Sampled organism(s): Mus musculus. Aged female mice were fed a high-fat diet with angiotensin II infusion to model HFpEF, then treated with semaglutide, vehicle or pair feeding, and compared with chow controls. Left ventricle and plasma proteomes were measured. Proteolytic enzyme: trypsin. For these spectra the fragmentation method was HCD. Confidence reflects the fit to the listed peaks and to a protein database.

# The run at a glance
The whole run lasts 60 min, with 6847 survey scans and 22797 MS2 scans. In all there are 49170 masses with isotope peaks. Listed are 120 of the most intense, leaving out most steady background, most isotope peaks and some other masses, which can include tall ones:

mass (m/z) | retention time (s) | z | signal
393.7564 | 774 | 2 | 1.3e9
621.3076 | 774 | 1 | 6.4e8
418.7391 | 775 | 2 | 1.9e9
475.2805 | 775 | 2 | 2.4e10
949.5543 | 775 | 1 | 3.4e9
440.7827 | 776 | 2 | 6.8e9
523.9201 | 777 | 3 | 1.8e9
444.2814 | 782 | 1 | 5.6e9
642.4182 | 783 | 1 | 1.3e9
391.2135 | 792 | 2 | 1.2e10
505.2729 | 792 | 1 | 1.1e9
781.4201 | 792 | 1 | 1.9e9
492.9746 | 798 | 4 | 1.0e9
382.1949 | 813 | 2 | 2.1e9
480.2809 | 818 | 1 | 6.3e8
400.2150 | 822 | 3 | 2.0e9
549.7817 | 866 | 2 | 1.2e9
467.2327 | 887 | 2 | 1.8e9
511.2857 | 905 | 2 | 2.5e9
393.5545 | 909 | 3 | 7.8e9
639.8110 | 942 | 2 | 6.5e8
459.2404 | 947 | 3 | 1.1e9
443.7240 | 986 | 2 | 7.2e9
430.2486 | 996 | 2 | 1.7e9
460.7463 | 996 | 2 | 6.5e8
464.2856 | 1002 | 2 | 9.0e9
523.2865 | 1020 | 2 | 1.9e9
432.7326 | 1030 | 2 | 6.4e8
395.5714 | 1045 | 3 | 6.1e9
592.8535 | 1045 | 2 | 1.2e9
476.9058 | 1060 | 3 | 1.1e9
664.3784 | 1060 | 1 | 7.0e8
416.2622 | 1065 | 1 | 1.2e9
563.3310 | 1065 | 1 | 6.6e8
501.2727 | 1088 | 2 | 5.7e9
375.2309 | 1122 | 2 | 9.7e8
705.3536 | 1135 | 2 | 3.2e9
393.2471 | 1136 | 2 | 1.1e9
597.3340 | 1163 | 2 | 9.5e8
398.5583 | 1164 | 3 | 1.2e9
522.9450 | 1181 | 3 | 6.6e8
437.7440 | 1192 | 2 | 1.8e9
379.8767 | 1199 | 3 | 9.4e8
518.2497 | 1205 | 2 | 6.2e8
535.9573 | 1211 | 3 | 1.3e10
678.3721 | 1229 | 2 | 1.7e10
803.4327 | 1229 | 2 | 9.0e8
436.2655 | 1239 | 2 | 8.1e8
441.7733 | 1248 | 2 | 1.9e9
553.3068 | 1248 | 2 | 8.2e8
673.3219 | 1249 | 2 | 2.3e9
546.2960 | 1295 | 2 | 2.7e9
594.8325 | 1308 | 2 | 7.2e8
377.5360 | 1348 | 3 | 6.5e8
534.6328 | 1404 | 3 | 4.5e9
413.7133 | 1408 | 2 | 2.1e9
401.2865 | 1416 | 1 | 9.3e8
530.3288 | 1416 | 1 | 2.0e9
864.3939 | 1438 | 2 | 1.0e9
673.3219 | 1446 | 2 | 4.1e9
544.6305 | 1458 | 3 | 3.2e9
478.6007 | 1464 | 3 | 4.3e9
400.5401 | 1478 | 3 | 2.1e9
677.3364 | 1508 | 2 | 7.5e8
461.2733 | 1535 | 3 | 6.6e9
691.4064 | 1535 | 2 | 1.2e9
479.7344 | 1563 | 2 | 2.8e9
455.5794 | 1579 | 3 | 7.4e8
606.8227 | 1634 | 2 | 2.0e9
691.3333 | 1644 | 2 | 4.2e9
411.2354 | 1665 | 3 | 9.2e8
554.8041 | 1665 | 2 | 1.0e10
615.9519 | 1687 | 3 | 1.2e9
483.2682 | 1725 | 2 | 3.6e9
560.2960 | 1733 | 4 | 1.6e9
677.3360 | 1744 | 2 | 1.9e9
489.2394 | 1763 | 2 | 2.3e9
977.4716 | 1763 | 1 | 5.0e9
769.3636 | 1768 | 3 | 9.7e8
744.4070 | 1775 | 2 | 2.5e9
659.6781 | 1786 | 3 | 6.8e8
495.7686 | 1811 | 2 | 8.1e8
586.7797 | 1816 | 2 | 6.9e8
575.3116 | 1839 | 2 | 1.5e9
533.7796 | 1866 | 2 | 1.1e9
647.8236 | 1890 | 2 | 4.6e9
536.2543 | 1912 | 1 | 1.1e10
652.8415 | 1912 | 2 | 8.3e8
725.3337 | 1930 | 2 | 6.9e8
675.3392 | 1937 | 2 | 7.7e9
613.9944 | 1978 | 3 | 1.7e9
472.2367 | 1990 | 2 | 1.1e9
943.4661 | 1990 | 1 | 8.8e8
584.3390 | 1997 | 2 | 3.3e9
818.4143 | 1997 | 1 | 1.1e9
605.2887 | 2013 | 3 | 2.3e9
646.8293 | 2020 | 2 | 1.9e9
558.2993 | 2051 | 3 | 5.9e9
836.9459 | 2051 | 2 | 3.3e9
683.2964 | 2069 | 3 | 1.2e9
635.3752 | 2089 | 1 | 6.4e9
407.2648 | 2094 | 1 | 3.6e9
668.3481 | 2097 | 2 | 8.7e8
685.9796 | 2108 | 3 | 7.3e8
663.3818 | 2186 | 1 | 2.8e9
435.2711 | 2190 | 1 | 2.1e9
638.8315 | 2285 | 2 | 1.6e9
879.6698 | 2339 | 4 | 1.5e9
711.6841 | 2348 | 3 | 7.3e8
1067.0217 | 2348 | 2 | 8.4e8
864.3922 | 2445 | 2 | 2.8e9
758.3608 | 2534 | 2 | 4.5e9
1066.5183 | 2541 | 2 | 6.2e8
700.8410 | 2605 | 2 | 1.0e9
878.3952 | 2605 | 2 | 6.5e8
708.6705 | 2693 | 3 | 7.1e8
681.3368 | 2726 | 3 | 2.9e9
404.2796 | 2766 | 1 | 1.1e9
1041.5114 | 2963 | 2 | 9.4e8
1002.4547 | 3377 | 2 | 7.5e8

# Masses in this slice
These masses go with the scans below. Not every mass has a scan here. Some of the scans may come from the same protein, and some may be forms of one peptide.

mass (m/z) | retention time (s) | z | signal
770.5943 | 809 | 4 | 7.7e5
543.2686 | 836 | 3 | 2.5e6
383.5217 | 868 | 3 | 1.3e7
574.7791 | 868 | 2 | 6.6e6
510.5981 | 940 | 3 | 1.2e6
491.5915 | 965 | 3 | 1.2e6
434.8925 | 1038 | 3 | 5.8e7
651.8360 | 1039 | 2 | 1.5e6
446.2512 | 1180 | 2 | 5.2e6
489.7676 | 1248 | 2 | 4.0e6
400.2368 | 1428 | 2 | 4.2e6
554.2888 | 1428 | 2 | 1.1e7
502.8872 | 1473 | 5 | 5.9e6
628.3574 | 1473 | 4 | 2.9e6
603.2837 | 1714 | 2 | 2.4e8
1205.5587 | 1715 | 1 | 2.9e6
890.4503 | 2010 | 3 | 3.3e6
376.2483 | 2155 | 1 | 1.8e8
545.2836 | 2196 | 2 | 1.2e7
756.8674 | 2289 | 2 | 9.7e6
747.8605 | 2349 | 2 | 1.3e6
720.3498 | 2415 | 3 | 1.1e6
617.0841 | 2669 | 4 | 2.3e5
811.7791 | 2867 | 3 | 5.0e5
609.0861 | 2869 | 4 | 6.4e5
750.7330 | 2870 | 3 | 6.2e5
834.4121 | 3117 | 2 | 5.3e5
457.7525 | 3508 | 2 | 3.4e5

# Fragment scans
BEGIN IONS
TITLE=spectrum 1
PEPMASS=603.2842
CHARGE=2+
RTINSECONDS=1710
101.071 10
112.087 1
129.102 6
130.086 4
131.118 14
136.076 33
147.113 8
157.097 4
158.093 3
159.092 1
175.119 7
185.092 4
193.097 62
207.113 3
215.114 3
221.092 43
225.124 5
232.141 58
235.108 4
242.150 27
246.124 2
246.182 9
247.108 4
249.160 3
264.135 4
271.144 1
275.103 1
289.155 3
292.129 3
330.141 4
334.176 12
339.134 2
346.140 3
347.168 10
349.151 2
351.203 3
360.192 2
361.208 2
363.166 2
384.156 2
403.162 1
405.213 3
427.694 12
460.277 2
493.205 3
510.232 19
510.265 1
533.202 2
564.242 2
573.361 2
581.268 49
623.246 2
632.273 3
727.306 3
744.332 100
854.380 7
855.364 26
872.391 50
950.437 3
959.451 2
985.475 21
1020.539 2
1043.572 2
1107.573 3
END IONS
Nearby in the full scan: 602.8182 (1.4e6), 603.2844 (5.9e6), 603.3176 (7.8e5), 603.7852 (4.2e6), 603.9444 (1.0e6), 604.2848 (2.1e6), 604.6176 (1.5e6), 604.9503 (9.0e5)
Peak identities:
101.071,Q immonium
112.087,R-17 immonium
136.076,Y immonium
158.093,y1-17
175.119,y1
193.097,a2
207.113,int YA-28
215.114,y2-17
221.092,b2
232.141,y2
235.108,int YA
242.150,int LQ
264.135,int QY-28
292.129,int QY
330.141,y3-17
334.176,b3
347.168,y3
363.166,int QYA
405.213,int YLQ
427.694,y7-18^2
493.205,y4-17
510.232,y4
564.242,y5-17
581.268,y5
727.306,y6-17
744.332,y6
854.380,y7-18
855.364,y7-17
872.391,y7
985.475,y8
Assignment: GYLQYAYDGR
Confidence: near certain
Other candidates: none

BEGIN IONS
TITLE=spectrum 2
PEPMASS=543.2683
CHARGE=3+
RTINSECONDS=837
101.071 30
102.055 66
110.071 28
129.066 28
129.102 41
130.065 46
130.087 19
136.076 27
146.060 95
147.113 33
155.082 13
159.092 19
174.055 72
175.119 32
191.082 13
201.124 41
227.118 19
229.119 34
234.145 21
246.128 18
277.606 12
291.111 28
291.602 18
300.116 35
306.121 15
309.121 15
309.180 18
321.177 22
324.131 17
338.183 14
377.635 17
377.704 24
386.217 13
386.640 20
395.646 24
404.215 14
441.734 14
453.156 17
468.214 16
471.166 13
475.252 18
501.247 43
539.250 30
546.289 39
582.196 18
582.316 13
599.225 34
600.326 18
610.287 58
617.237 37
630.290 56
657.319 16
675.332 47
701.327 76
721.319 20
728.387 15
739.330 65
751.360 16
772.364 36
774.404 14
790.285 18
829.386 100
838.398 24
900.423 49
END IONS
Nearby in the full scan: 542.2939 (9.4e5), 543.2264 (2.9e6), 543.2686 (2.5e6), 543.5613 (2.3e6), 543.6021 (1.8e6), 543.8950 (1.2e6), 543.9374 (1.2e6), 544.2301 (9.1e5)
Peak identities:
101.071,Q immonium
102.055,E immonium
136.076,Y immonium
159.092,W immonium
175.119,y1
338.183,y2
501.247,y3
582.316,b4-18
600.326,b4
630.290,y4
701.327,y5
728.387,b5
772.364,y6
829.386,y7
900.423,y8
Assignment: RKWEQAGAAEYYR
Confidence: near certain
Other candidates: none

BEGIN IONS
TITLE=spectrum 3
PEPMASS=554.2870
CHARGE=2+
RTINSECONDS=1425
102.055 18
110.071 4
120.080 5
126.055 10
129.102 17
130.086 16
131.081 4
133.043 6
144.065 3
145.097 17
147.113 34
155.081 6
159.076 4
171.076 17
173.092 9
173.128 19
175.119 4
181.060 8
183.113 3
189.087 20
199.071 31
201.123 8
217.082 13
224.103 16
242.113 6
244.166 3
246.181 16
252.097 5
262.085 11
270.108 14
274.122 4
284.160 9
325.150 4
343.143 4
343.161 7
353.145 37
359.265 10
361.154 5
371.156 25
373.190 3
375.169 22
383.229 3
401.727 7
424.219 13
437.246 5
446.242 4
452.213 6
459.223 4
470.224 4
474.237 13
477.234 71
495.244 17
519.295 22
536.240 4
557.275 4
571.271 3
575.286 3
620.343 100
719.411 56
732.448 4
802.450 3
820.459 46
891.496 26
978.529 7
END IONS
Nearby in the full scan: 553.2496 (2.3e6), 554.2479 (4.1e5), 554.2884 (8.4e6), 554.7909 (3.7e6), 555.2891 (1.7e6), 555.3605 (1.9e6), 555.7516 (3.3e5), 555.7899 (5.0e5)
Peak identities:
102.055,a1
129.102,y1-18
130.086,y1-17
131.081,int SA-28
133.043,C(cam) immonium
145.097,int AT-28
147.113,y1
155.081,int AT-18
159.076,int SA
173.092,int AT
173.128,int TV-28
183.113,int TV-18
189.087,a2
199.071,b2-18
201.123,int TV
217.082,b2
246.181,y2
262.085,int TC(cam)
270.108,b3-18
274.122,int C(cam)L
343.143,int VTC(cam)-18
359.265,y3
361.154,int VTC(cam)
371.156,b4-18
373.190,int C(cam)LV
375.169,int TC(cam)L
401.727,y7-18^2
437.246,y8-18^2
470.224,b5-18
474.237,int VTC(cam)L
519.295,y4
571.271,b6-18
620.343,y5
719.411,y6
802.450,y7-18
820.459,y7
891.496,y8
978.529,y9
Assignment: ESATVTC(cam)LVK
Confidence: near certain
Other candidates: none

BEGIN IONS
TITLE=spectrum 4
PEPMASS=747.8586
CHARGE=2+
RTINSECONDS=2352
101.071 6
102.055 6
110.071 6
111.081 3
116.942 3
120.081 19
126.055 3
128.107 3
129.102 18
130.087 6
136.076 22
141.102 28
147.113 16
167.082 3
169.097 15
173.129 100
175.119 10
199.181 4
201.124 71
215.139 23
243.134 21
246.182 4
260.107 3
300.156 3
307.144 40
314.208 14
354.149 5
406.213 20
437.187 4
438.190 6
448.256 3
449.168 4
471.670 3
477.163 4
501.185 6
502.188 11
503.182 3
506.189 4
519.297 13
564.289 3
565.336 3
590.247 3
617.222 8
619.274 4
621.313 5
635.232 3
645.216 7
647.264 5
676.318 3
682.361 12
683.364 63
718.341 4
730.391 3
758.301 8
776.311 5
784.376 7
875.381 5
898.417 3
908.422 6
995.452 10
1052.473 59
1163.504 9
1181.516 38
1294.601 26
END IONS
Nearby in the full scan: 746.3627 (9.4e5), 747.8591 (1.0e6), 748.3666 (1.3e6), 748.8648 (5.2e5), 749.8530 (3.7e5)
Peak identities:
102.055,E immonium
129.102,y1-18
130.087,y1-17
136.076,Y immonium
147.113,y1
173.129,a2
201.124,b2
215.139,int LE-28
243.134,int LE
260.107,int VC(cam)
300.156,int LEG
307.144,y2
314.208,b3
406.213,y3
477.163,int SD(-h2o)EY
519.297,y4
682.361,y5
908.422,y7
995.452,y8
1052.473,y9
1163.504,y10-18
1181.516,y10
1294.601,y11
Assignment: SILEGSD(-h2o)EYLVC(cam)K
Confidence: likely
Other candidates: SILEGSDE(-h2o)YLVC(cam)K (long shot)

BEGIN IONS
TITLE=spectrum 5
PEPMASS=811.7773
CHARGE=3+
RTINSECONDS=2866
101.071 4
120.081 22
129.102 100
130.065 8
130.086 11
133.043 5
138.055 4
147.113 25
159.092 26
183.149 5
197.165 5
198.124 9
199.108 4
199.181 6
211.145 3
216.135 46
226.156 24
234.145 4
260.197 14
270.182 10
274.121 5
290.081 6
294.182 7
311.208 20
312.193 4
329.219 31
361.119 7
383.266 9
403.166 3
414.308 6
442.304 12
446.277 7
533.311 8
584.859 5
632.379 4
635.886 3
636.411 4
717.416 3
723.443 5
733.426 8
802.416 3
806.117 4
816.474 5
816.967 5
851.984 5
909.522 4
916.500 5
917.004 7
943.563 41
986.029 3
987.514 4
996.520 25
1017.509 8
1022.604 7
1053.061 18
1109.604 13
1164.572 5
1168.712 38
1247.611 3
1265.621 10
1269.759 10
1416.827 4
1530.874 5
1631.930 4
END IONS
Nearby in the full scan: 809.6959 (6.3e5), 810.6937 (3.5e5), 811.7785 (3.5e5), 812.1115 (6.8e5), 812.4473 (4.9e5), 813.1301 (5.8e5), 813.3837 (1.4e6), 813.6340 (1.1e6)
Peak identities:
120.081,F immonium
129.102,y1-18
130.086,y1-17
133.043,C(cam) immonium
147.113,y1
159.092,W immonium
183.149,int PI-28
198.124,b2-18
199.108,b2-17
211.145,int PI
216.135,b2
226.156,int PK
260.197,y2
274.121,int IC(cam)
290.081,int C(cam)E
311.208,b3-18
312.193,b3-17
329.219,b3
361.119,int C(cam)EA
403.166,int IC(cam)E
414.308,a4
442.304,b4
446.277,y3
533.311,y4
584.859,y10^2
632.379,y5
636.411,int PKPITV
733.426,y6
802.416,b7
851.984,y15^2
916.500,y16^2
917.004,y16^2 M+1
943.563,y8
987.514,y17-18^2
996.520,y17^2
1017.509,b9
1053.061,y18^2
1109.604,y19^2
1164.572,b10
1168.712,y10
1247.611,b11-18
1265.621,b11
1269.759,y11
1416.827,y12
1530.874,y13
1631.930,y14
Assignment: SKLIC(cam)EATNFTPKPITVSWLK
Confidence: near certain
Other candidates: none

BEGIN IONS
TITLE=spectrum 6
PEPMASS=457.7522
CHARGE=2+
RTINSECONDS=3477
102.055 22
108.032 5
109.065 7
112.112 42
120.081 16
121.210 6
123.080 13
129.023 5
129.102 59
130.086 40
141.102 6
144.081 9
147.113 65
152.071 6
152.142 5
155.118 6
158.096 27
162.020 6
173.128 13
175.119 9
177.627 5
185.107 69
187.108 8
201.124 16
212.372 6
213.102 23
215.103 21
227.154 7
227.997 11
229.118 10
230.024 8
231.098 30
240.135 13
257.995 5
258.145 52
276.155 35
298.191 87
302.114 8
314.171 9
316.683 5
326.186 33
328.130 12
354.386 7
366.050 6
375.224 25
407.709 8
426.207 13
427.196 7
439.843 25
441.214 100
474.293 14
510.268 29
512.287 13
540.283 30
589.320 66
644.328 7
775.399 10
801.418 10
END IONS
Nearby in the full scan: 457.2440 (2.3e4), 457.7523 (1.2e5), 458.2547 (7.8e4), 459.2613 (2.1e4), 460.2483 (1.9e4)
Peak identities: nothing assigned
Assignment: no peptide assigned

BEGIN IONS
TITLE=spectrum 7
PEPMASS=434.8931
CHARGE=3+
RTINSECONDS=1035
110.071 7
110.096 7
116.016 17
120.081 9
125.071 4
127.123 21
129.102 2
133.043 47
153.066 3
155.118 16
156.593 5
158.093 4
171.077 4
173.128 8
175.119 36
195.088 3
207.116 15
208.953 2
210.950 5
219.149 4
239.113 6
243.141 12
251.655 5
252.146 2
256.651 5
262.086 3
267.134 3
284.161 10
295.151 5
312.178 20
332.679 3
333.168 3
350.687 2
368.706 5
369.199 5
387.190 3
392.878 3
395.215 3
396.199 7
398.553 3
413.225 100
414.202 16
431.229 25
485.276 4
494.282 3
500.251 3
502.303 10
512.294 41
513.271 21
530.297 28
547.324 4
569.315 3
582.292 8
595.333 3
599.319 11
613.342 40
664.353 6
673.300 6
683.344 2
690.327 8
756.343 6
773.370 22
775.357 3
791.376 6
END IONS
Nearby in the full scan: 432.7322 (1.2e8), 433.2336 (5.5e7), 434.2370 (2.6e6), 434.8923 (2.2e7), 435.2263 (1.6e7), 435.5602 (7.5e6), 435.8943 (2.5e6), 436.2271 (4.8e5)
Peak identities:
110.071,H immonium
120.081,F immonium
127.123,a1
133.043,C(cam) immonium
155.118,b1
156.593,y2^2
158.093,y1-17
175.119,y1
207.116,y3^2
239.113,int TH
256.651,y4^2
262.086,int C(cam)T
267.134,b2-17
284.161,b2
295.151,y2-17
312.178,y2
387.190,y6^2
395.215,y3-18
413.225,y3
414.202,b3-17
431.229,b3
494.282,y4-18
502.303,a4
512.294,y4
513.271,b4-17
530.297,b4
595.333,y5-18
613.342,y5
673.300,b5-17
690.327,b5
756.343,y6-17
773.370,y6
791.376,b6
Assignment: (+26)-KEFVC(cam)TVTHR
Confidence: very likely
Other candidates: none

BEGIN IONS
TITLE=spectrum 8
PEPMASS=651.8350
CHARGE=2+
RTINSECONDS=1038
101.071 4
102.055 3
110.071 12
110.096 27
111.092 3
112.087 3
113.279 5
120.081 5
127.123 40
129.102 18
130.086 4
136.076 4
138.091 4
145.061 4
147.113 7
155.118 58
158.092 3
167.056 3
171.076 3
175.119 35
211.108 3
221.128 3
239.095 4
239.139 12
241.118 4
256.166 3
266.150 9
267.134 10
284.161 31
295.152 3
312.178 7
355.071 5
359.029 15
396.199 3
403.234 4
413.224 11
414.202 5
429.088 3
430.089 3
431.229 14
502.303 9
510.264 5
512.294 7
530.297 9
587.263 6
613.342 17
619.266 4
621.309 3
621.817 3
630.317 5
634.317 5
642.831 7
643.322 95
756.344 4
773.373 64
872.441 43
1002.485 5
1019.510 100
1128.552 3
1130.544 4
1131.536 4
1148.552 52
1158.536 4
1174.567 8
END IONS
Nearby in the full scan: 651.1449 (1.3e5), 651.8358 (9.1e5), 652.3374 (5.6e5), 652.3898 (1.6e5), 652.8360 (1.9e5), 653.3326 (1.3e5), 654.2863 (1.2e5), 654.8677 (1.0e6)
The same neutral mass as scan 7, at another charge and at about the same time. Shared peaks include scan 7's b3, b4, y1, y2, y3, y4, y5 and y6.
Peak identities:
102.055,E immonium
110.071,H immonium
112.087,R-17 immonium
120.081,F immonium
127.123,a1
155.118,b1
158.092,y1-17
175.119,y1
256.166,a2
266.150,b2-18
267.134,b2-17
284.161,b2
295.152,y2-17
312.178,y2
403.234,a3
413.224,y3
414.202,b3-17
431.229,b3
502.303,a4
512.294,y4
530.297,b4
613.342,y5
642.831,p-18^2
643.322,p-17^2
756.344,y6-17
773.373,y6
872.441,y7
1002.485,y8-17
1019.510,y8
1128.552,b9
1130.544,y9-18
1131.536,y9-17
1148.552,y9
Assignment: (+26)-KEFVC(cam)TVTHR
Confidence: very likely
Other candidates: none

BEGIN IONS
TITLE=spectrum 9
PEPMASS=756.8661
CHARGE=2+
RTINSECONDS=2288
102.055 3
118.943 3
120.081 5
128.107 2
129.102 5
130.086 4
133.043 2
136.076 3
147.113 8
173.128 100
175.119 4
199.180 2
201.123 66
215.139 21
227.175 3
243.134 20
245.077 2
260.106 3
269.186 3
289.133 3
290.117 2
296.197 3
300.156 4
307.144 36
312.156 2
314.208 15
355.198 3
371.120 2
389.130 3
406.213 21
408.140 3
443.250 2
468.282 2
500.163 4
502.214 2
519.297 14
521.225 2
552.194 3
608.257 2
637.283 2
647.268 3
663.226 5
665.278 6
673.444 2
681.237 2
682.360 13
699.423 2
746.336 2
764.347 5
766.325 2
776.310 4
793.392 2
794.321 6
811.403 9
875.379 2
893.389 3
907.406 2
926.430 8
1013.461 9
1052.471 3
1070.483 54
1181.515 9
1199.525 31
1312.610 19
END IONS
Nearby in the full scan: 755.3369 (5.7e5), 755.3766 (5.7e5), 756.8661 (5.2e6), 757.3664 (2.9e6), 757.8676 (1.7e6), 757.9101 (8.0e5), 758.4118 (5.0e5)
Peak identities:
102.055,E immonium
129.102,y1-18
130.086,y1-17
133.043,C(cam) immonium
136.076,Y immonium
147.113,y1
173.128,a2
199.180,int IL-28
201.123,b2
215.139,int LE-28
227.175,int IL
243.134,int LE
245.077,int DE
260.106,int VC(cam)
289.133,y2-18
290.117,y2-17
296.197,b3-18
300.156,int LEG
307.144,y2
314.208,b3
389.130,int EGSD
406.213,y3
408.140,int DEY
443.250,b4
519.297,y4
521.225,int DEYL
682.360,y5
793.392,y6-18
811.403,y6
926.430,y7
1013.461,y8
1052.471,y9-18
1070.483,y9
1181.515,y10-18
1199.525,y10
1312.610,y11
Assignment: SILEGSDEYLVC(cam)K
Confidence: near certain
Other candidates: none

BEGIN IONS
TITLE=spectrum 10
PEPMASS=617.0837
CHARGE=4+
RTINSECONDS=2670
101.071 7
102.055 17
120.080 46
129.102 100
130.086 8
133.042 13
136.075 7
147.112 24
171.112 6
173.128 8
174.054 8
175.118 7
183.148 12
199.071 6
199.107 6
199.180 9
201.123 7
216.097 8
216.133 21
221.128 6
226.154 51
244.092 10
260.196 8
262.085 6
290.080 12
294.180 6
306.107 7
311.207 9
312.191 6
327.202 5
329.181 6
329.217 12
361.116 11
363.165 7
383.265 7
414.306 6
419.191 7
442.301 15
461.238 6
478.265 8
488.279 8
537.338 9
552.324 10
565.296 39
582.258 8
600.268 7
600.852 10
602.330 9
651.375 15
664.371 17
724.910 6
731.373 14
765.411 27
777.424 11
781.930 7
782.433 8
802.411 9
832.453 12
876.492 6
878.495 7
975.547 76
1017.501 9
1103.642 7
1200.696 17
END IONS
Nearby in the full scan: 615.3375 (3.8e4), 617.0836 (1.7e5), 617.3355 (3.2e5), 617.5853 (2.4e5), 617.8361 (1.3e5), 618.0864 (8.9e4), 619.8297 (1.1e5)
Against scan 5, this peptide measures about 32.00 Da heavier. The peaks in common include that scan's b2, b3, b4, b7, b9, y1 and y2. Moved by the same mass: scan 5's y3 to 478.265, y4 to 565.296, y5 to 664.371, y6 to 765.411, y8 to 975.547.
Peak identities:
102.055,E immonium
120.080,F immonium
129.102,y1-18
130.086,y1-17
133.042,C(cam) immonium
147.112,y1
173.128,int TV-28
199.107,b2-17
201.123,int TV
216.097,int TN
216.133,b2
226.154,int PK
260.196,y2
262.085,int C(cam)E-28
290.080,int C(cam)E
306.107,int SW(diox)
311.207,b3-18
312.191,b3-17
327.202,int TPK
329.217,b3
361.116,int C(cam)EA
363.165,int TNF
414.306,a4
419.191,int SW(diox)L
442.301,b4
461.238,y3-17
478.265,y3
488.279,y8^2
537.338,int PKPIT
552.324,y9^2
565.296,y4
600.852,y10^2
602.330,b5
651.375,y11^2
664.371,y5
724.910,y12^2
731.373,b6
765.411,y6
781.930,y13^2
782.433,y13^2 M+1
802.411,b7
832.453,y14^2
878.495,y7
975.547,y8
1017.501,b9
1103.642,y9
1200.696,y10
Assignment: SKLIC(cam)EATNFTPKPITVSW(diox)LK
Confidence: very likely
Other candidates: none

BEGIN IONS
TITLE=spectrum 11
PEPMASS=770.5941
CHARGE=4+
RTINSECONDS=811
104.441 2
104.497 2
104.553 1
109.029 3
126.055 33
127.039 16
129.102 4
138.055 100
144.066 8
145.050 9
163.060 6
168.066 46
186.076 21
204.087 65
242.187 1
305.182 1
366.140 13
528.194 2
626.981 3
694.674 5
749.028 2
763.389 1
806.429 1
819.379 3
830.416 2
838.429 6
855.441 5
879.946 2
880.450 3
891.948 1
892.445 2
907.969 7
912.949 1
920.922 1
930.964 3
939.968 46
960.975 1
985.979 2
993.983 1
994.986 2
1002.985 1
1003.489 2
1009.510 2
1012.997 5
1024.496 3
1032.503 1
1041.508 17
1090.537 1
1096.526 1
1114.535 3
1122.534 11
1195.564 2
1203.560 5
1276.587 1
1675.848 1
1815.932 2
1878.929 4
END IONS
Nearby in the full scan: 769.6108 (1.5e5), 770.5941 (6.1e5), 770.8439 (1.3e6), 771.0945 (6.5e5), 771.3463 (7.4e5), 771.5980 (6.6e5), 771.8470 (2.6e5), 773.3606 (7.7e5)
Peak identities:
129.102,y1-18
138.055,HexNAc fragment oxonium
144.066,HexNAc fragment oxonium
168.066,HexNAc-2H2O oxonium
186.076,HexNAc-H2O oxonium
204.087,HexNAc oxonium
242.187,b2
305.182,y3
366.140,HexHexNAc oxonium
528.194,Hex2HexNAc oxonium
626.981,Y1^3
694.674,Y2^3
838.429,b7-17
855.441,b7
939.968,Y1^2
1012.997,Y1+Fuc^2
1041.508,Y2^2
1114.535,Y2+Fuc^2
1122.534,Y3^2
1203.560,Y4^2
1675.848,Y0
1878.929,Y1
Assignment: IKIM(ox)ESHPN(HexNAc3Hex4Fuc1)GTFSAK
Confidence: very likely
Other candidates: none

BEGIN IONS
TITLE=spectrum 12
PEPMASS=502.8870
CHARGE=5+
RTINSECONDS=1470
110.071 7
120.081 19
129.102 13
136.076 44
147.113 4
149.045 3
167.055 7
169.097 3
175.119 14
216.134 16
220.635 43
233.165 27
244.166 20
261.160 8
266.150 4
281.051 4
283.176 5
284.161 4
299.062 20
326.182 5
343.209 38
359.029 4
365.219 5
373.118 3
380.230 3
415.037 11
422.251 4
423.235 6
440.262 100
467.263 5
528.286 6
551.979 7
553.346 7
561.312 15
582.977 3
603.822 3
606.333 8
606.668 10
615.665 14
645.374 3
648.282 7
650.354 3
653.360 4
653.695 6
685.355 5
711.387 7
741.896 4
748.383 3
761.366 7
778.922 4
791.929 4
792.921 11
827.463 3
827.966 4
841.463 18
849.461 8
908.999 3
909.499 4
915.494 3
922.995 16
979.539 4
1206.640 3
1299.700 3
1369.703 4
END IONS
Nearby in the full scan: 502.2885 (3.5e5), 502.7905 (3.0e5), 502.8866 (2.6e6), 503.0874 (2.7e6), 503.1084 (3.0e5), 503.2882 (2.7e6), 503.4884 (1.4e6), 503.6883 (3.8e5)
Peak identities:
110.071,H immonium
120.081,F immonium
136.076,Y immonium
169.097,int PA
175.119,y1
216.134,int SK
220.635,y4^2
233.165,a2
261.160,b2
266.150,int PPA
326.182,y3-17
343.209,y3
365.219,int PPAV
422.251,y4-18
423.235,y4-17
440.262,y4
528.286,b14^3
553.346,y5
561.312,b15^3
615.665,b16^3
650.354,b11-18^2
653.360,b17^3
653.695,b17^3 M+1
791.929,b14^2
841.463,b15^2
915.494,b8
922.995,b16^2
979.539,b17^2
1299.700,b11-18
Assignment: FISKPNEVHKHPPAVYLLPPAR
Confidence: very likely
Other candidates: none

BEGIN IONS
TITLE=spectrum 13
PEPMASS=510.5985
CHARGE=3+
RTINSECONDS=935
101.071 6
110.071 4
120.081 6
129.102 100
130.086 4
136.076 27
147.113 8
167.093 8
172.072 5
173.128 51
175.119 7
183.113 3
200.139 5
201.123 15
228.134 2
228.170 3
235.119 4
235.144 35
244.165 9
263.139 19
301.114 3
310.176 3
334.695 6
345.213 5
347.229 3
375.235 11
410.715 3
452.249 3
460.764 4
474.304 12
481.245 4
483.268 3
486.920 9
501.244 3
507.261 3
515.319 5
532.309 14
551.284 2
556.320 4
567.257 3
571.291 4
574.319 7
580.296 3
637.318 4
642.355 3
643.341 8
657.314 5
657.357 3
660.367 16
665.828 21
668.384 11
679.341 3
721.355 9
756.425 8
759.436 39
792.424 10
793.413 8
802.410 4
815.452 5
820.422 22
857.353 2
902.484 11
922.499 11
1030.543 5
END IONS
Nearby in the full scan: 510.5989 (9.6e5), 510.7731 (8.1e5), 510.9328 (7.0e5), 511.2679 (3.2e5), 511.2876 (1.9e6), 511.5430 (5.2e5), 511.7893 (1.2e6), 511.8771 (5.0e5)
Peak identities:
101.071,Q immonium
110.071,H immonium
120.081,b3-18^2
175.119,y1
183.113,b2-17
200.139,b2
301.114,int GNE
334.695,y5^2
375.235,y3
474.304,y4
486.920,y12^3
507.261,y8-17^2
571.291,y9-18^2
580.296,y9^2
637.318,y10^2
657.314,y11-17^2
665.828,y11^2
668.384,y5
815.452,y6
902.484,y7
1030.543,y8
Assignment: AKGNEQSFH(cam)VSLR
Confidence: very likely
Other candidates: none

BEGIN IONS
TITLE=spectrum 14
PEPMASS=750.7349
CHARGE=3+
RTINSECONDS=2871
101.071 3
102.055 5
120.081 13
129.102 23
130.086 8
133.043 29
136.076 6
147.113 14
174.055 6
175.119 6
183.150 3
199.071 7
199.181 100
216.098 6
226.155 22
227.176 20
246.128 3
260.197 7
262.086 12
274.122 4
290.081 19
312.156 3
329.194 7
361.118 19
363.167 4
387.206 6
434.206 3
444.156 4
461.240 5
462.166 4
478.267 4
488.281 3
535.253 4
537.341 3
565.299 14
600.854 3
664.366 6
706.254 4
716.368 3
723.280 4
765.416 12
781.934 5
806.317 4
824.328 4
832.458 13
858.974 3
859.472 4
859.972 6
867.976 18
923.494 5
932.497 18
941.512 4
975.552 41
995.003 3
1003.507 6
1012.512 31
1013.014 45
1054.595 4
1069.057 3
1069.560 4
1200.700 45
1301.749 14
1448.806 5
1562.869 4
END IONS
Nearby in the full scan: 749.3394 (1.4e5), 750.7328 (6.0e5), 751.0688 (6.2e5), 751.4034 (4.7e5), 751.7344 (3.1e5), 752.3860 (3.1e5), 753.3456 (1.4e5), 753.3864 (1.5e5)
Against scan 10, this peptide measures about 215.12 Da lighter. Recurring here: that scan's y5, y6, y8, y8^2, y10, y10^2, y13^2 and y14^2. Shifted by that mass: that scan's b4 to 227.176 (b2 here), b5 to 387.206 (b3 here).
Peak identities:
102.055,E immonium
120.081,F immonium
129.102,y1-18
130.086,y1-17
133.043,C(cam) immonium
147.113,y1
199.181,a2
216.098,int TN
226.155,int PK
227.176,b2
246.128,int IC(cam)-28
260.197,y2
262.086,int C(cam)E-28
274.122,int IC(cam)
290.081,int C(cam)E
361.118,int C(cam)EA
363.167,int TNF
387.206,b3
434.206,int ATNF
461.240,y3-17
462.166,int C(cam)EAT
478.267,y3
488.281,y8^2
537.341,int PKPIT
565.299,y4
600.854,y10^2
664.366,y5
765.416,y6
781.934,y13^2
832.458,y14^2
858.974,y15-18^2
859.472,y15-18^2 M+1
859.972,y15-18^2 M+2
867.976,y15^2
923.494,y16-18^2
932.497,y16^2
975.552,y8
1003.507,y17-18^2
1012.512,y17^2
1013.014,y17^2 M+1
1069.057,y18^2
1069.560,y18^2 M+1
1200.700,y10
1301.749,y11
1448.806,y12
1562.869,y13
Assignment: LIC(cam)EATNFTPKPITVSW(diox)LK
Confidence: very likely
Other candidates: none

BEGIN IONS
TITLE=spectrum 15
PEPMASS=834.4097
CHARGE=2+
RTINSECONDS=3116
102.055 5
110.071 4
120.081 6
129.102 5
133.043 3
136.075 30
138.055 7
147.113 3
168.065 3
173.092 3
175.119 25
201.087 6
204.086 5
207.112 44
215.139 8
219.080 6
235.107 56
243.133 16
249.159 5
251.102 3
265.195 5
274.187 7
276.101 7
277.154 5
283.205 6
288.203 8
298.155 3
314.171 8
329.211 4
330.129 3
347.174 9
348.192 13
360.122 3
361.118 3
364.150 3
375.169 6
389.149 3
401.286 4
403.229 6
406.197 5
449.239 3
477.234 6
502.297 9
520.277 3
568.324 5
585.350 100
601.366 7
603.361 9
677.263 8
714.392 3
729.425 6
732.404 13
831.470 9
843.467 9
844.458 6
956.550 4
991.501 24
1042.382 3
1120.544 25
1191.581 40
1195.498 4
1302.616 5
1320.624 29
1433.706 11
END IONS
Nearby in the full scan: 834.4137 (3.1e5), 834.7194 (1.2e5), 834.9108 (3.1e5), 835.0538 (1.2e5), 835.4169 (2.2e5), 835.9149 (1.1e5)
Peak identities:
102.055,E immonium
133.043,C(cam) immonium
136.075,Y immonium
173.092,int EA-28
175.119,y1
201.087,int EA
207.112,a2
215.139,int LE-28
235.107,b2
243.133,int LE
249.159,int YL-28
277.154,int YL
288.203,y2
314.171,int LEA
330.129,int EAE
348.192,b3
361.118,int AEC(cam)
389.149,int EC(cam)V
401.286,y3
406.197,int YLE
449.239,a4
477.234,b4
585.350,y4-18
603.361,y4
714.392,y5-18
732.404,y5
831.470,y6
991.501,y7
1120.544,y8
1191.581,y9
1302.616,y10-18
1320.624,y10
1433.706,y11
Assignment: AYLEAEC(cam)VEW(ox)LLR
Confidence: very likely
Other candidates: none

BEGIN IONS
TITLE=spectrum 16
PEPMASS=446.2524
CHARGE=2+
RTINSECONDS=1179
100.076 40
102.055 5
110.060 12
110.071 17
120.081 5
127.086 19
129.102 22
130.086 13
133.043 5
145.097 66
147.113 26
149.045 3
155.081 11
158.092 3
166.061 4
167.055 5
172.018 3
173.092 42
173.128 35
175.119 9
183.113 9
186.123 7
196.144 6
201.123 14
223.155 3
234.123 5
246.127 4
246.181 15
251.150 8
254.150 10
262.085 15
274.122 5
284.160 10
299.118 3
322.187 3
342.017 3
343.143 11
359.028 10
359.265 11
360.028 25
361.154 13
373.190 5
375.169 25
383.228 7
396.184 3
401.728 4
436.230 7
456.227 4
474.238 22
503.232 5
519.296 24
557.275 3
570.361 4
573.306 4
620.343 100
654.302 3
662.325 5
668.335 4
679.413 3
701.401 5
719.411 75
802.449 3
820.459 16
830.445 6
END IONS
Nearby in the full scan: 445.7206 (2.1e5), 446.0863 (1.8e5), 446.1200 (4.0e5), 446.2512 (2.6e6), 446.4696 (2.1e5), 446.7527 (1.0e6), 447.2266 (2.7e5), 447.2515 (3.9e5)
Against scan 3, this peptide measures about 216.07 Da lighter. Shared peaks include that scan's y1, y2, y3, y4, y5, y6 and y7.
Peak identities:
129.102,y1-18
130.086,y1-17
133.043,C(cam) immonium
145.097,a2
147.113,y1
155.081,b2-18
173.092,b2
173.128,int TV-28
183.113,int TV-18
201.123,int TV
246.127,int C(cam)L-28
246.181,y2
254.150,b3-18
262.085,int TC(cam)
274.122,int C(cam)L
343.143,int VTC(cam)-18
359.265,y3
361.154,int VTC(cam)
373.190,int C(cam)LV
375.169,int TC(cam)L
401.728,y7-18^2
474.238,int VTC(cam)L
519.296,y4
620.343,y5
701.401,y6-18
719.411,y6
802.449,y7-18
820.459,y7
Assignment: ATVTC(cam)LVK
Confidence: near certain
Other candidates: none

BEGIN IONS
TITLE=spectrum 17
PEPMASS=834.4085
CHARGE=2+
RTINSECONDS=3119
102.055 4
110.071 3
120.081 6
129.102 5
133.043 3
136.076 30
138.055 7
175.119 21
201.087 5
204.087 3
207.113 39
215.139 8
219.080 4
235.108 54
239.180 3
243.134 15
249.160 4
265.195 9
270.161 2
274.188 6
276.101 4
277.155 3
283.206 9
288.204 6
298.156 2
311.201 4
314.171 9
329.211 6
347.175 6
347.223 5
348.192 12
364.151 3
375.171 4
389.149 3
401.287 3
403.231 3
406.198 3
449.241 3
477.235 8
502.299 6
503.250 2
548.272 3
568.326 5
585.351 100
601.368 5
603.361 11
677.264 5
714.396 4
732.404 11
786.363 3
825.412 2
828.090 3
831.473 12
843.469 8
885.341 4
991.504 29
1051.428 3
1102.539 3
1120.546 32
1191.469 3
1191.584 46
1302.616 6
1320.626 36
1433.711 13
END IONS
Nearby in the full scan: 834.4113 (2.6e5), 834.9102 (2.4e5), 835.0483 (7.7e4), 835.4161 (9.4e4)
The same precursor as scan 15 and at about the same time. The peaks in common include that scan's y4, y5, y6, y7, y8, y9, y10 and y11.
Peak identities:
102.055,E immonium
133.043,C(cam) immonium
136.076,Y immonium
175.119,y1
201.087,int EA
207.113,a2
215.139,int LE-28
235.108,b2
243.134,int LE
249.160,int YL-28
277.155,int YL
288.204,y2
314.171,int LEA
348.192,b3
389.149,int EC(cam)V
401.287,y3
406.198,int YLE
449.241,a4
477.235,b4
548.272,b5
585.351,y4-18
603.361,y4
714.396,y5-18
732.404,y5
825.412,p-18^2
831.473,y6
991.504,y7
1102.539,y8-18
1120.546,y8
1191.584,y9
1302.616,y10-18
1320.626,y10
1433.711,y11
Assignment: AYLEAEC(cam)VEW(ox)LLR
Confidence: very likely
Other candidates: none

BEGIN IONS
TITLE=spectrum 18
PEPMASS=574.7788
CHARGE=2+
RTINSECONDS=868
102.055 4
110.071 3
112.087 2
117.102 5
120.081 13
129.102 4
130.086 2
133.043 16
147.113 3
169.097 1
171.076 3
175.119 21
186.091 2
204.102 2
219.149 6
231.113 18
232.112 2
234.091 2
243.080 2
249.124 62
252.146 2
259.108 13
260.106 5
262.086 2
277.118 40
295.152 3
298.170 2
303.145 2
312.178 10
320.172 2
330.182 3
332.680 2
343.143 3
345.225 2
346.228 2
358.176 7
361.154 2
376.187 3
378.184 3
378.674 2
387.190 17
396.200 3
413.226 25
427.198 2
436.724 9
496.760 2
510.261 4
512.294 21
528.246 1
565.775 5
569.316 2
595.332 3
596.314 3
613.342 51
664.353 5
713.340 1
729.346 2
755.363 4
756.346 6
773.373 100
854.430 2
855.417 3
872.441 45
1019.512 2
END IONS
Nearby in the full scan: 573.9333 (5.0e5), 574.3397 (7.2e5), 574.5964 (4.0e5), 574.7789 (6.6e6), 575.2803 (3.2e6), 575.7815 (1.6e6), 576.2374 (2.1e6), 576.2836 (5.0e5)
Against scan 8, the neutral mass is about 154.11 Da lighter. The peaks in common include that scan's y1, y2, y3, y4, y5, y6, y7 and y8. Shifted by that mass: scan 8's b3 to 277.118 (b2 here), b4 to 376.187 (b3 here).
Peak identities:
102.055,a1
110.071,H immonium
112.087,R-17 immonium
120.081,F immonium
133.043,C(cam) immonium
175.119,y1
232.112,int VC(cam)-28
234.091,int C(cam)T-28
249.124,a2
259.108,b2-18
260.106,int VC(cam)
262.086,int C(cam)T
277.118,b2
295.152,y2-17
298.170,y5-18^2
312.178,y2
343.143,int VC(cam)T-18
358.176,b3-18
361.154,int VC(cam)T
376.187,b3
378.184,y6-18^2
378.674,y6-17^2
387.190,y6^2
396.200,y3-17
413.226,y3
436.724,y7^2
510.261,y8^2
512.294,y4
565.775,p-18^2
595.332,y5-18
596.314,y5-17
613.342,y5
755.363,y6-18
756.346,y6-17
773.373,y6
854.430,y7-18
855.417,y7-17
872.441,y7
1019.512,y8
Assignment: EFVC(cam)TVTHR
Confidence: near certain
Other candidates: none

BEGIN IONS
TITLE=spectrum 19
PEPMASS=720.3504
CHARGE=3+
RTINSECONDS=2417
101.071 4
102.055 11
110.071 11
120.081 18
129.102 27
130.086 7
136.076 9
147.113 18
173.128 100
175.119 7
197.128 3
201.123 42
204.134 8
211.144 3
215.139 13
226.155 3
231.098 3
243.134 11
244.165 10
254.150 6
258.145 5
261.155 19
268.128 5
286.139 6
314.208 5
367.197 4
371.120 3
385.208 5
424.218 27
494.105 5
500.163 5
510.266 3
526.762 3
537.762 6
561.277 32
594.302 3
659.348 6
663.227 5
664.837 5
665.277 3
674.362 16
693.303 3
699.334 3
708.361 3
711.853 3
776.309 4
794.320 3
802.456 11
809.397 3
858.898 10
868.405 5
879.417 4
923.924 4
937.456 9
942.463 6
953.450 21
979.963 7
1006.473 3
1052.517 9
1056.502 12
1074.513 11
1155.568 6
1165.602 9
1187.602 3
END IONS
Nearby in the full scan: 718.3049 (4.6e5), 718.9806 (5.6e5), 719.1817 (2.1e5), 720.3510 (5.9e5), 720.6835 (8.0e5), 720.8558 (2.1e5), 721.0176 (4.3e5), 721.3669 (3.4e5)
Against scan 9, this peptide measures about 646.31 Da heavier. Shared peaks include that scan's b2, b3 and y1. Moved by the same mass: that scan's y2 to 953.450 (y8 here), y3 to 1052.517 (y9 here), y4 to 1165.602 (y10 here).
Peak identities:
102.055,E immonium
110.071,H immonium
129.102,y1-18
130.086,y1-17
136.076,Y immonium
147.113,y1
173.128,a2
201.123,b2
204.134,y2
215.139,int LE-28
243.134,int LE
261.155,y3
314.208,b3
424.218,y4
526.762,y9^2
561.277,y5
664.837,y11^2
674.362,y6
802.456,y7
858.898,y15^2
868.405,b15^2
953.450,y8
979.963,y17^2
1052.517,y9
1165.602,y10
Assignment: SILEGSDEYLVC(triox)KIHYGGK
Confidence: very likely
Other candidates: none

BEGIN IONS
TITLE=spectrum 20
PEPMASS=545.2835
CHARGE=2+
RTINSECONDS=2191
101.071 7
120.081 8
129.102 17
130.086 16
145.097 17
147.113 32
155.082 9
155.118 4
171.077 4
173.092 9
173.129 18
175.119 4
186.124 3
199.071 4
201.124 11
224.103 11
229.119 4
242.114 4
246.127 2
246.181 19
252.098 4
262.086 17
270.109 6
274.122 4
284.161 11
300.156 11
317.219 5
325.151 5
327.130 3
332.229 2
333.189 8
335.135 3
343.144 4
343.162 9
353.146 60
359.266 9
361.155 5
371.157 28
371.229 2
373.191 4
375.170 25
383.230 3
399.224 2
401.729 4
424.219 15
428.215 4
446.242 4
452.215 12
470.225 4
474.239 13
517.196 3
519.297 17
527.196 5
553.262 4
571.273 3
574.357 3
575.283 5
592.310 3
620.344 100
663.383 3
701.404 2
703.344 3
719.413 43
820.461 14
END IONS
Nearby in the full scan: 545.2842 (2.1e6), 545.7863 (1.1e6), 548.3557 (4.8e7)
Relative to scan 3, this peptide measures about 18.01 Da lighter. Recurring here: scan 3's y1, y2, y3, y4, y5, y6 and y7. Moved by the same mass: that scan's b2 to 199.071.
Peak identities:
129.102,y1-18
130.086,y1-17
145.097,int AT-28
147.113,y1
155.082,int AT-18
171.077,a2
173.092,int AT
173.129,int TV-28
199.071,b2
201.124,int TV
242.114,a3
246.127,int C(cam)L-28
246.181,y2
252.098,b3-18
262.086,int TC(cam)
270.109,b3
274.122,int C(cam)L
343.144,int VTC(cam)-18
343.162,a4
353.146,b4-18
359.266,y3
361.155,int VTC(cam)
371.157,b4
373.191,int C(cam)LV
375.170,int TC(cam)L
401.729,y7-18^2
452.215,b5-18
470.225,b5
474.239,int VTC(cam)L
519.297,y4
553.262,b6-18
571.273,b6
620.344,y5
701.404,y6-18
719.413,y6
820.461,y7
Assignment: ES(-h2o)ATVTC(cam)LVK
Confidence: toss-up
Other candidates: E(-h2o)SATVTC(cam)LVK (long shot)

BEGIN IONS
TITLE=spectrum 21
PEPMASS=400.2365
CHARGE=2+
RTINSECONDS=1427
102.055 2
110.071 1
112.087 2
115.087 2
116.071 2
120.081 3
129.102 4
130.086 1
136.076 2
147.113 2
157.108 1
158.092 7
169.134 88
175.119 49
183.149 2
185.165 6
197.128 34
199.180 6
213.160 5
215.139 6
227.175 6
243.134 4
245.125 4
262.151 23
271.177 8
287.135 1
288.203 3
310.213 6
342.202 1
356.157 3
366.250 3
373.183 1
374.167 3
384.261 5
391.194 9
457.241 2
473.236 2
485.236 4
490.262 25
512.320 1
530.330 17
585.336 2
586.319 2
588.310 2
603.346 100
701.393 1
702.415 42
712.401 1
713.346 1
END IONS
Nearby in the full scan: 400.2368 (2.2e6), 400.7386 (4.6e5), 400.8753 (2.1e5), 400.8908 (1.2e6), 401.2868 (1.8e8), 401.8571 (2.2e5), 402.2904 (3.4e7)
Peak identities:
102.055,E immonium
112.087,R-17 immonium
157.108,y1-18
158.092,y1-17
169.134,a2
175.119,y1
185.165,int VL-28
197.128,b2
213.160,int VL
245.125,y2-17
262.151,y2
310.213,b3
342.202,int LVE
373.183,y3-18
374.167,y3-17
391.194,y3
473.236,y4-17
490.262,y4
585.336,y5-18
586.319,y5-17
603.346,y5
702.415,y6
Assignment: PVLVESR
Confidence: near certain
Other candidates: none

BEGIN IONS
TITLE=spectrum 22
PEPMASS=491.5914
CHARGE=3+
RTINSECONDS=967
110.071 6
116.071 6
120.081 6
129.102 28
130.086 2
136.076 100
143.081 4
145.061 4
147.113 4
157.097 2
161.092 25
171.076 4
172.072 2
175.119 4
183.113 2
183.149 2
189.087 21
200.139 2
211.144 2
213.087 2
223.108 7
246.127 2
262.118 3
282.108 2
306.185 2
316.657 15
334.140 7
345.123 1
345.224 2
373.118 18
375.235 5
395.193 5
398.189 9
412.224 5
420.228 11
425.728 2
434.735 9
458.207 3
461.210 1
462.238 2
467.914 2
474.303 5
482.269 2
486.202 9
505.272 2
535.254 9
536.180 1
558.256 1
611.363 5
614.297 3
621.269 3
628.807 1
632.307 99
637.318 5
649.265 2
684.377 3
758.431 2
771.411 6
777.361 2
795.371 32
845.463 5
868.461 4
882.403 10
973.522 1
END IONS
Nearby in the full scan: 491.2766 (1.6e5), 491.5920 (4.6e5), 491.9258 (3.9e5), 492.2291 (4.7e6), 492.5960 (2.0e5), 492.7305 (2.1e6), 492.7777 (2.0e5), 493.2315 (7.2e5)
Against scan 13, the neutral mass is about 57.02 Da lighter. The peaks in common include scan 13's b2, y1, y3 and y4. Moved by the same mass, divided by the ion's charge: that scan's y5 to 611.363, y5^2 to 306.185, y6 to 758.431, y7 to 845.463, y8 to 973.522.
Peak identities:
110.071,H immonium
120.081,b3-18^2
175.119,y1
183.113,b2-17
200.139,b2
306.185,y5^2
375.235,y3
467.914,y12^3
474.303,y4
611.363,y5
628.807,y11-17^2
637.318,y11^2
758.431,y6
845.463,y7
973.522,y8
Assignment: AKGNEQSFHVSLR
Confidence: very likely
Other candidates: none
Likely co-fragmented peptide: TSYPDC(cam)IK/2 at m/z 492.23, with y1 147.113, b2 189.087, y3 420.228, y4 535.254, y5 632.307, y6 795.371, y7 882.403

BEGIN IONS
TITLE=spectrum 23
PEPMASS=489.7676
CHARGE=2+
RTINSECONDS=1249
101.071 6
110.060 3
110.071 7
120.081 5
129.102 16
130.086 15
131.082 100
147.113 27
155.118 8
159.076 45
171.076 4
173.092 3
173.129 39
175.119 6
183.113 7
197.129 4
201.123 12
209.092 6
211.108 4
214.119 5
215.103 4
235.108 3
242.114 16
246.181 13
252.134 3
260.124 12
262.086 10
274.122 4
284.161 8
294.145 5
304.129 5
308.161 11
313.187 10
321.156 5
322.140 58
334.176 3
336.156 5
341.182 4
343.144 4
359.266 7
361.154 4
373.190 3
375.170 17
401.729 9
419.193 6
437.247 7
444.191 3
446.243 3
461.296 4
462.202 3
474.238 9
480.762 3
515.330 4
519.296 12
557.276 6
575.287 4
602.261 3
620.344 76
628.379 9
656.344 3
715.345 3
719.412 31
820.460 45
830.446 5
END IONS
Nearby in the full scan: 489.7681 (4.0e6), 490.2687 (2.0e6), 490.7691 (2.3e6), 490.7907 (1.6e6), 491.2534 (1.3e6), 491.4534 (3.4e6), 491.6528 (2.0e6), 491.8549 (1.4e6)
Against scan 16, the neutral mass is about 87.03 Da heavier. Shared peaks include that scan's y1, y2, y3, y4, y5, y6 and y7. Moved by the same mass: scan 16's b2 to 260.124 (b3 here).
Peak identities:
129.102,y1-18
130.086,y1-17
131.082,a2
147.113,y1
159.076,b2
173.092,int AT
173.129,int TV-28
183.113,int TV-18
201.123,int TV
242.114,b3-18
246.181,y2
260.124,b3
262.086,int TC(cam)
274.122,int C(cam)L
341.182,b4-18
343.144,int VTC(cam)-18
359.266,y3
361.154,int VTC(cam)
373.190,int C(cam)LV
375.170,int TC(cam)L
401.729,y7-18^2
437.247,y8-18^2
462.202,int TVTC(cam)
474.238,int VTC(cam)L
480.762,p-18^2
519.296,y4
602.261,b6-18
620.344,y5
715.345,b7-18
719.412,y6
820.460,y7
Assignment: SATVTC(cam)LVK
Confidence: near certain
Other candidates: none

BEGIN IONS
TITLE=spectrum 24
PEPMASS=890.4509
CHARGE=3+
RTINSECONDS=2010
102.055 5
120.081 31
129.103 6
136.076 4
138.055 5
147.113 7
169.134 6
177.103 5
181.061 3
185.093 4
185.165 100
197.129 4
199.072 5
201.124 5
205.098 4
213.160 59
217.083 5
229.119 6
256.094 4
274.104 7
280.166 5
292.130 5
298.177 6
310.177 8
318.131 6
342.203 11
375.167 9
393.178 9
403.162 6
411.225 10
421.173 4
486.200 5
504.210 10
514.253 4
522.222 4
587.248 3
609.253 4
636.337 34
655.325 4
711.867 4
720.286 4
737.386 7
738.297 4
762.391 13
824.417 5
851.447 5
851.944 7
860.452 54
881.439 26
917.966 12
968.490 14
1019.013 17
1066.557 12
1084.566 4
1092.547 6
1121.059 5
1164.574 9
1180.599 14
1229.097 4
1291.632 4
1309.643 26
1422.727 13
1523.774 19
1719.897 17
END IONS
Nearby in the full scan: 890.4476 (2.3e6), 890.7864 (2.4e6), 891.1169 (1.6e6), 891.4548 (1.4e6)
Peak identities:
102.055,E immonium
120.081,F immonium
129.103,y1-18
136.076,Y immonium
147.113,y1
169.134,int PV-28
177.103,int GF-28
185.165,a2
197.129,int PV
199.072,int ES-18
201.124,int VT
205.098,int GF
213.160,b2
217.083,int ES
229.119,int VE
256.094,int ESG-18
274.104,int ESG
280.166,int PVT-18
292.130,int SGF
298.177,int PVT
310.177,y2
318.131,int TTD
342.203,b3
375.167,int QTY-18
393.178,int QTY
411.225,y3
421.173,int ESGF
636.337,y5
655.325,y11^2
711.867,y12^2
737.386,y6
762.391,y13^2
824.417,y7
851.447,y15-18^2
851.944,y15-17^2
860.452,y15^2
881.439,y8
917.966,y16^2
968.490,y17^2
1019.013,y18^2
1066.557,y9
1092.547,y19^2
1121.059,y20^2
1164.574,y21^2
1180.599,y10
1229.097,y22^2
1291.632,y11-18
1309.643,y11
1422.727,y12
1523.774,y13
1719.897,y15
Assignment: LVESGFTTDPVTIENK(cam)GSTPQTYK
Confidence: very likely
Other candidates: none

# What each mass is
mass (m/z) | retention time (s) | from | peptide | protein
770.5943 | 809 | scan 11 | IKIM(ox)ESHPN(HexNAc3Hex4Fuc1)GTFSAK | Ighm
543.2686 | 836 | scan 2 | RKWEQAGAAEYYR | H2-Q10 (or a close relative)
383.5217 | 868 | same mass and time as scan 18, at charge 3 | EFVC(cam)TVTHR | Ighm
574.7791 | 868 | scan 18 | EFVC(cam)TVTHR | Ighm
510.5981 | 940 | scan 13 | AKGNEQSFH(cam)VSLR | H2-Q10
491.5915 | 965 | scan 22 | AKGNEQSFHVSLR | H2-Q10
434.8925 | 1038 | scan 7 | (+26)-KEFVC(cam)TVTHR | Ighm
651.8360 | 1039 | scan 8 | (+26)-KEFVC(cam)TVTHR | Ighm
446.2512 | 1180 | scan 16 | ATVTC(cam)LVK | Ighm
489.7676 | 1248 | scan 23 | SATVTC(cam)LVK | Ighm
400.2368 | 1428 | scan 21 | PVLVESR | Qsox1
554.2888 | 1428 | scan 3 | ESATVTC(cam)LVK | Ighm
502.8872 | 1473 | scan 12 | FISKPNEVHKHPPAVYLLPPAR | Ighm
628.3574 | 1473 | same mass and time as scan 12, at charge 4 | FISKPNEVHKHPPAVYLLPPAR | Ighm
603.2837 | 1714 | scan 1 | GYLQYAYDGR | H2-Q10
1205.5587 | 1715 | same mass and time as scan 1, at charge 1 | GYLQYAYDGR | H2-Q10
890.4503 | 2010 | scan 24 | LVESGFTTDPVTIENK(cam)GSTPQTYK | Ighm
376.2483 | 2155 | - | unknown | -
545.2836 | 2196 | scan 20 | ES(-h2o)ATVTC(cam)LVK (site uncertain) | Ighm
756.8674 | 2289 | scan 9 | SILEGSDEYLVC(cam)K | Ighm
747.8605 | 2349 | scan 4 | SILEGSD(-h2o)EYLVC(cam)K (site uncertain) | Ighm
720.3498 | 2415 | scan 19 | SILEGSDEYLVC(triox)KIHYGGK | Ighm
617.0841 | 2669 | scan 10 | SKLIC(cam)EATNFTPKPITVSW(diox)LK | Ighm
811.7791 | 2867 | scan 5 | SKLIC(cam)EATNFTPKPITVSWLK | Ighm
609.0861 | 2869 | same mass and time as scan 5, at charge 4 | SKLIC(cam)EATNFTPKPITVSWLK | Ighm
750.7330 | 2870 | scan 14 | LIC(cam)EATNFTPKPITVSW(diox)LK | Ighm
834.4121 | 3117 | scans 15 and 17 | AYLEAEC(cam)VEW(ox)LLR | H2-Q10
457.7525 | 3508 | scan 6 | unknown | -

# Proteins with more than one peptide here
- Scans 1, 2, 13, 15, 17 and 22: 4 peptides of H-2 class I histocompatibility antigen, Q10 alpha chain (H2-Q10, P01898). These scans cover residues 91-103, 136-145 and 169-194 of its 325 residues. 1 of the peptides could also come from a close relative.
- Scans 3, 4, 5, 7, 8, 9, 10, 11, 12, 14, 16, 18, 19, 20, 23 and 24: 12 peptides of Immunoglobulin heavy constant mu (Ighm, P01872). These scans cover residues 77-95, 131-151, 155-178, 272-286, 300-309, 318-339 and 346-355 of its 454 residues.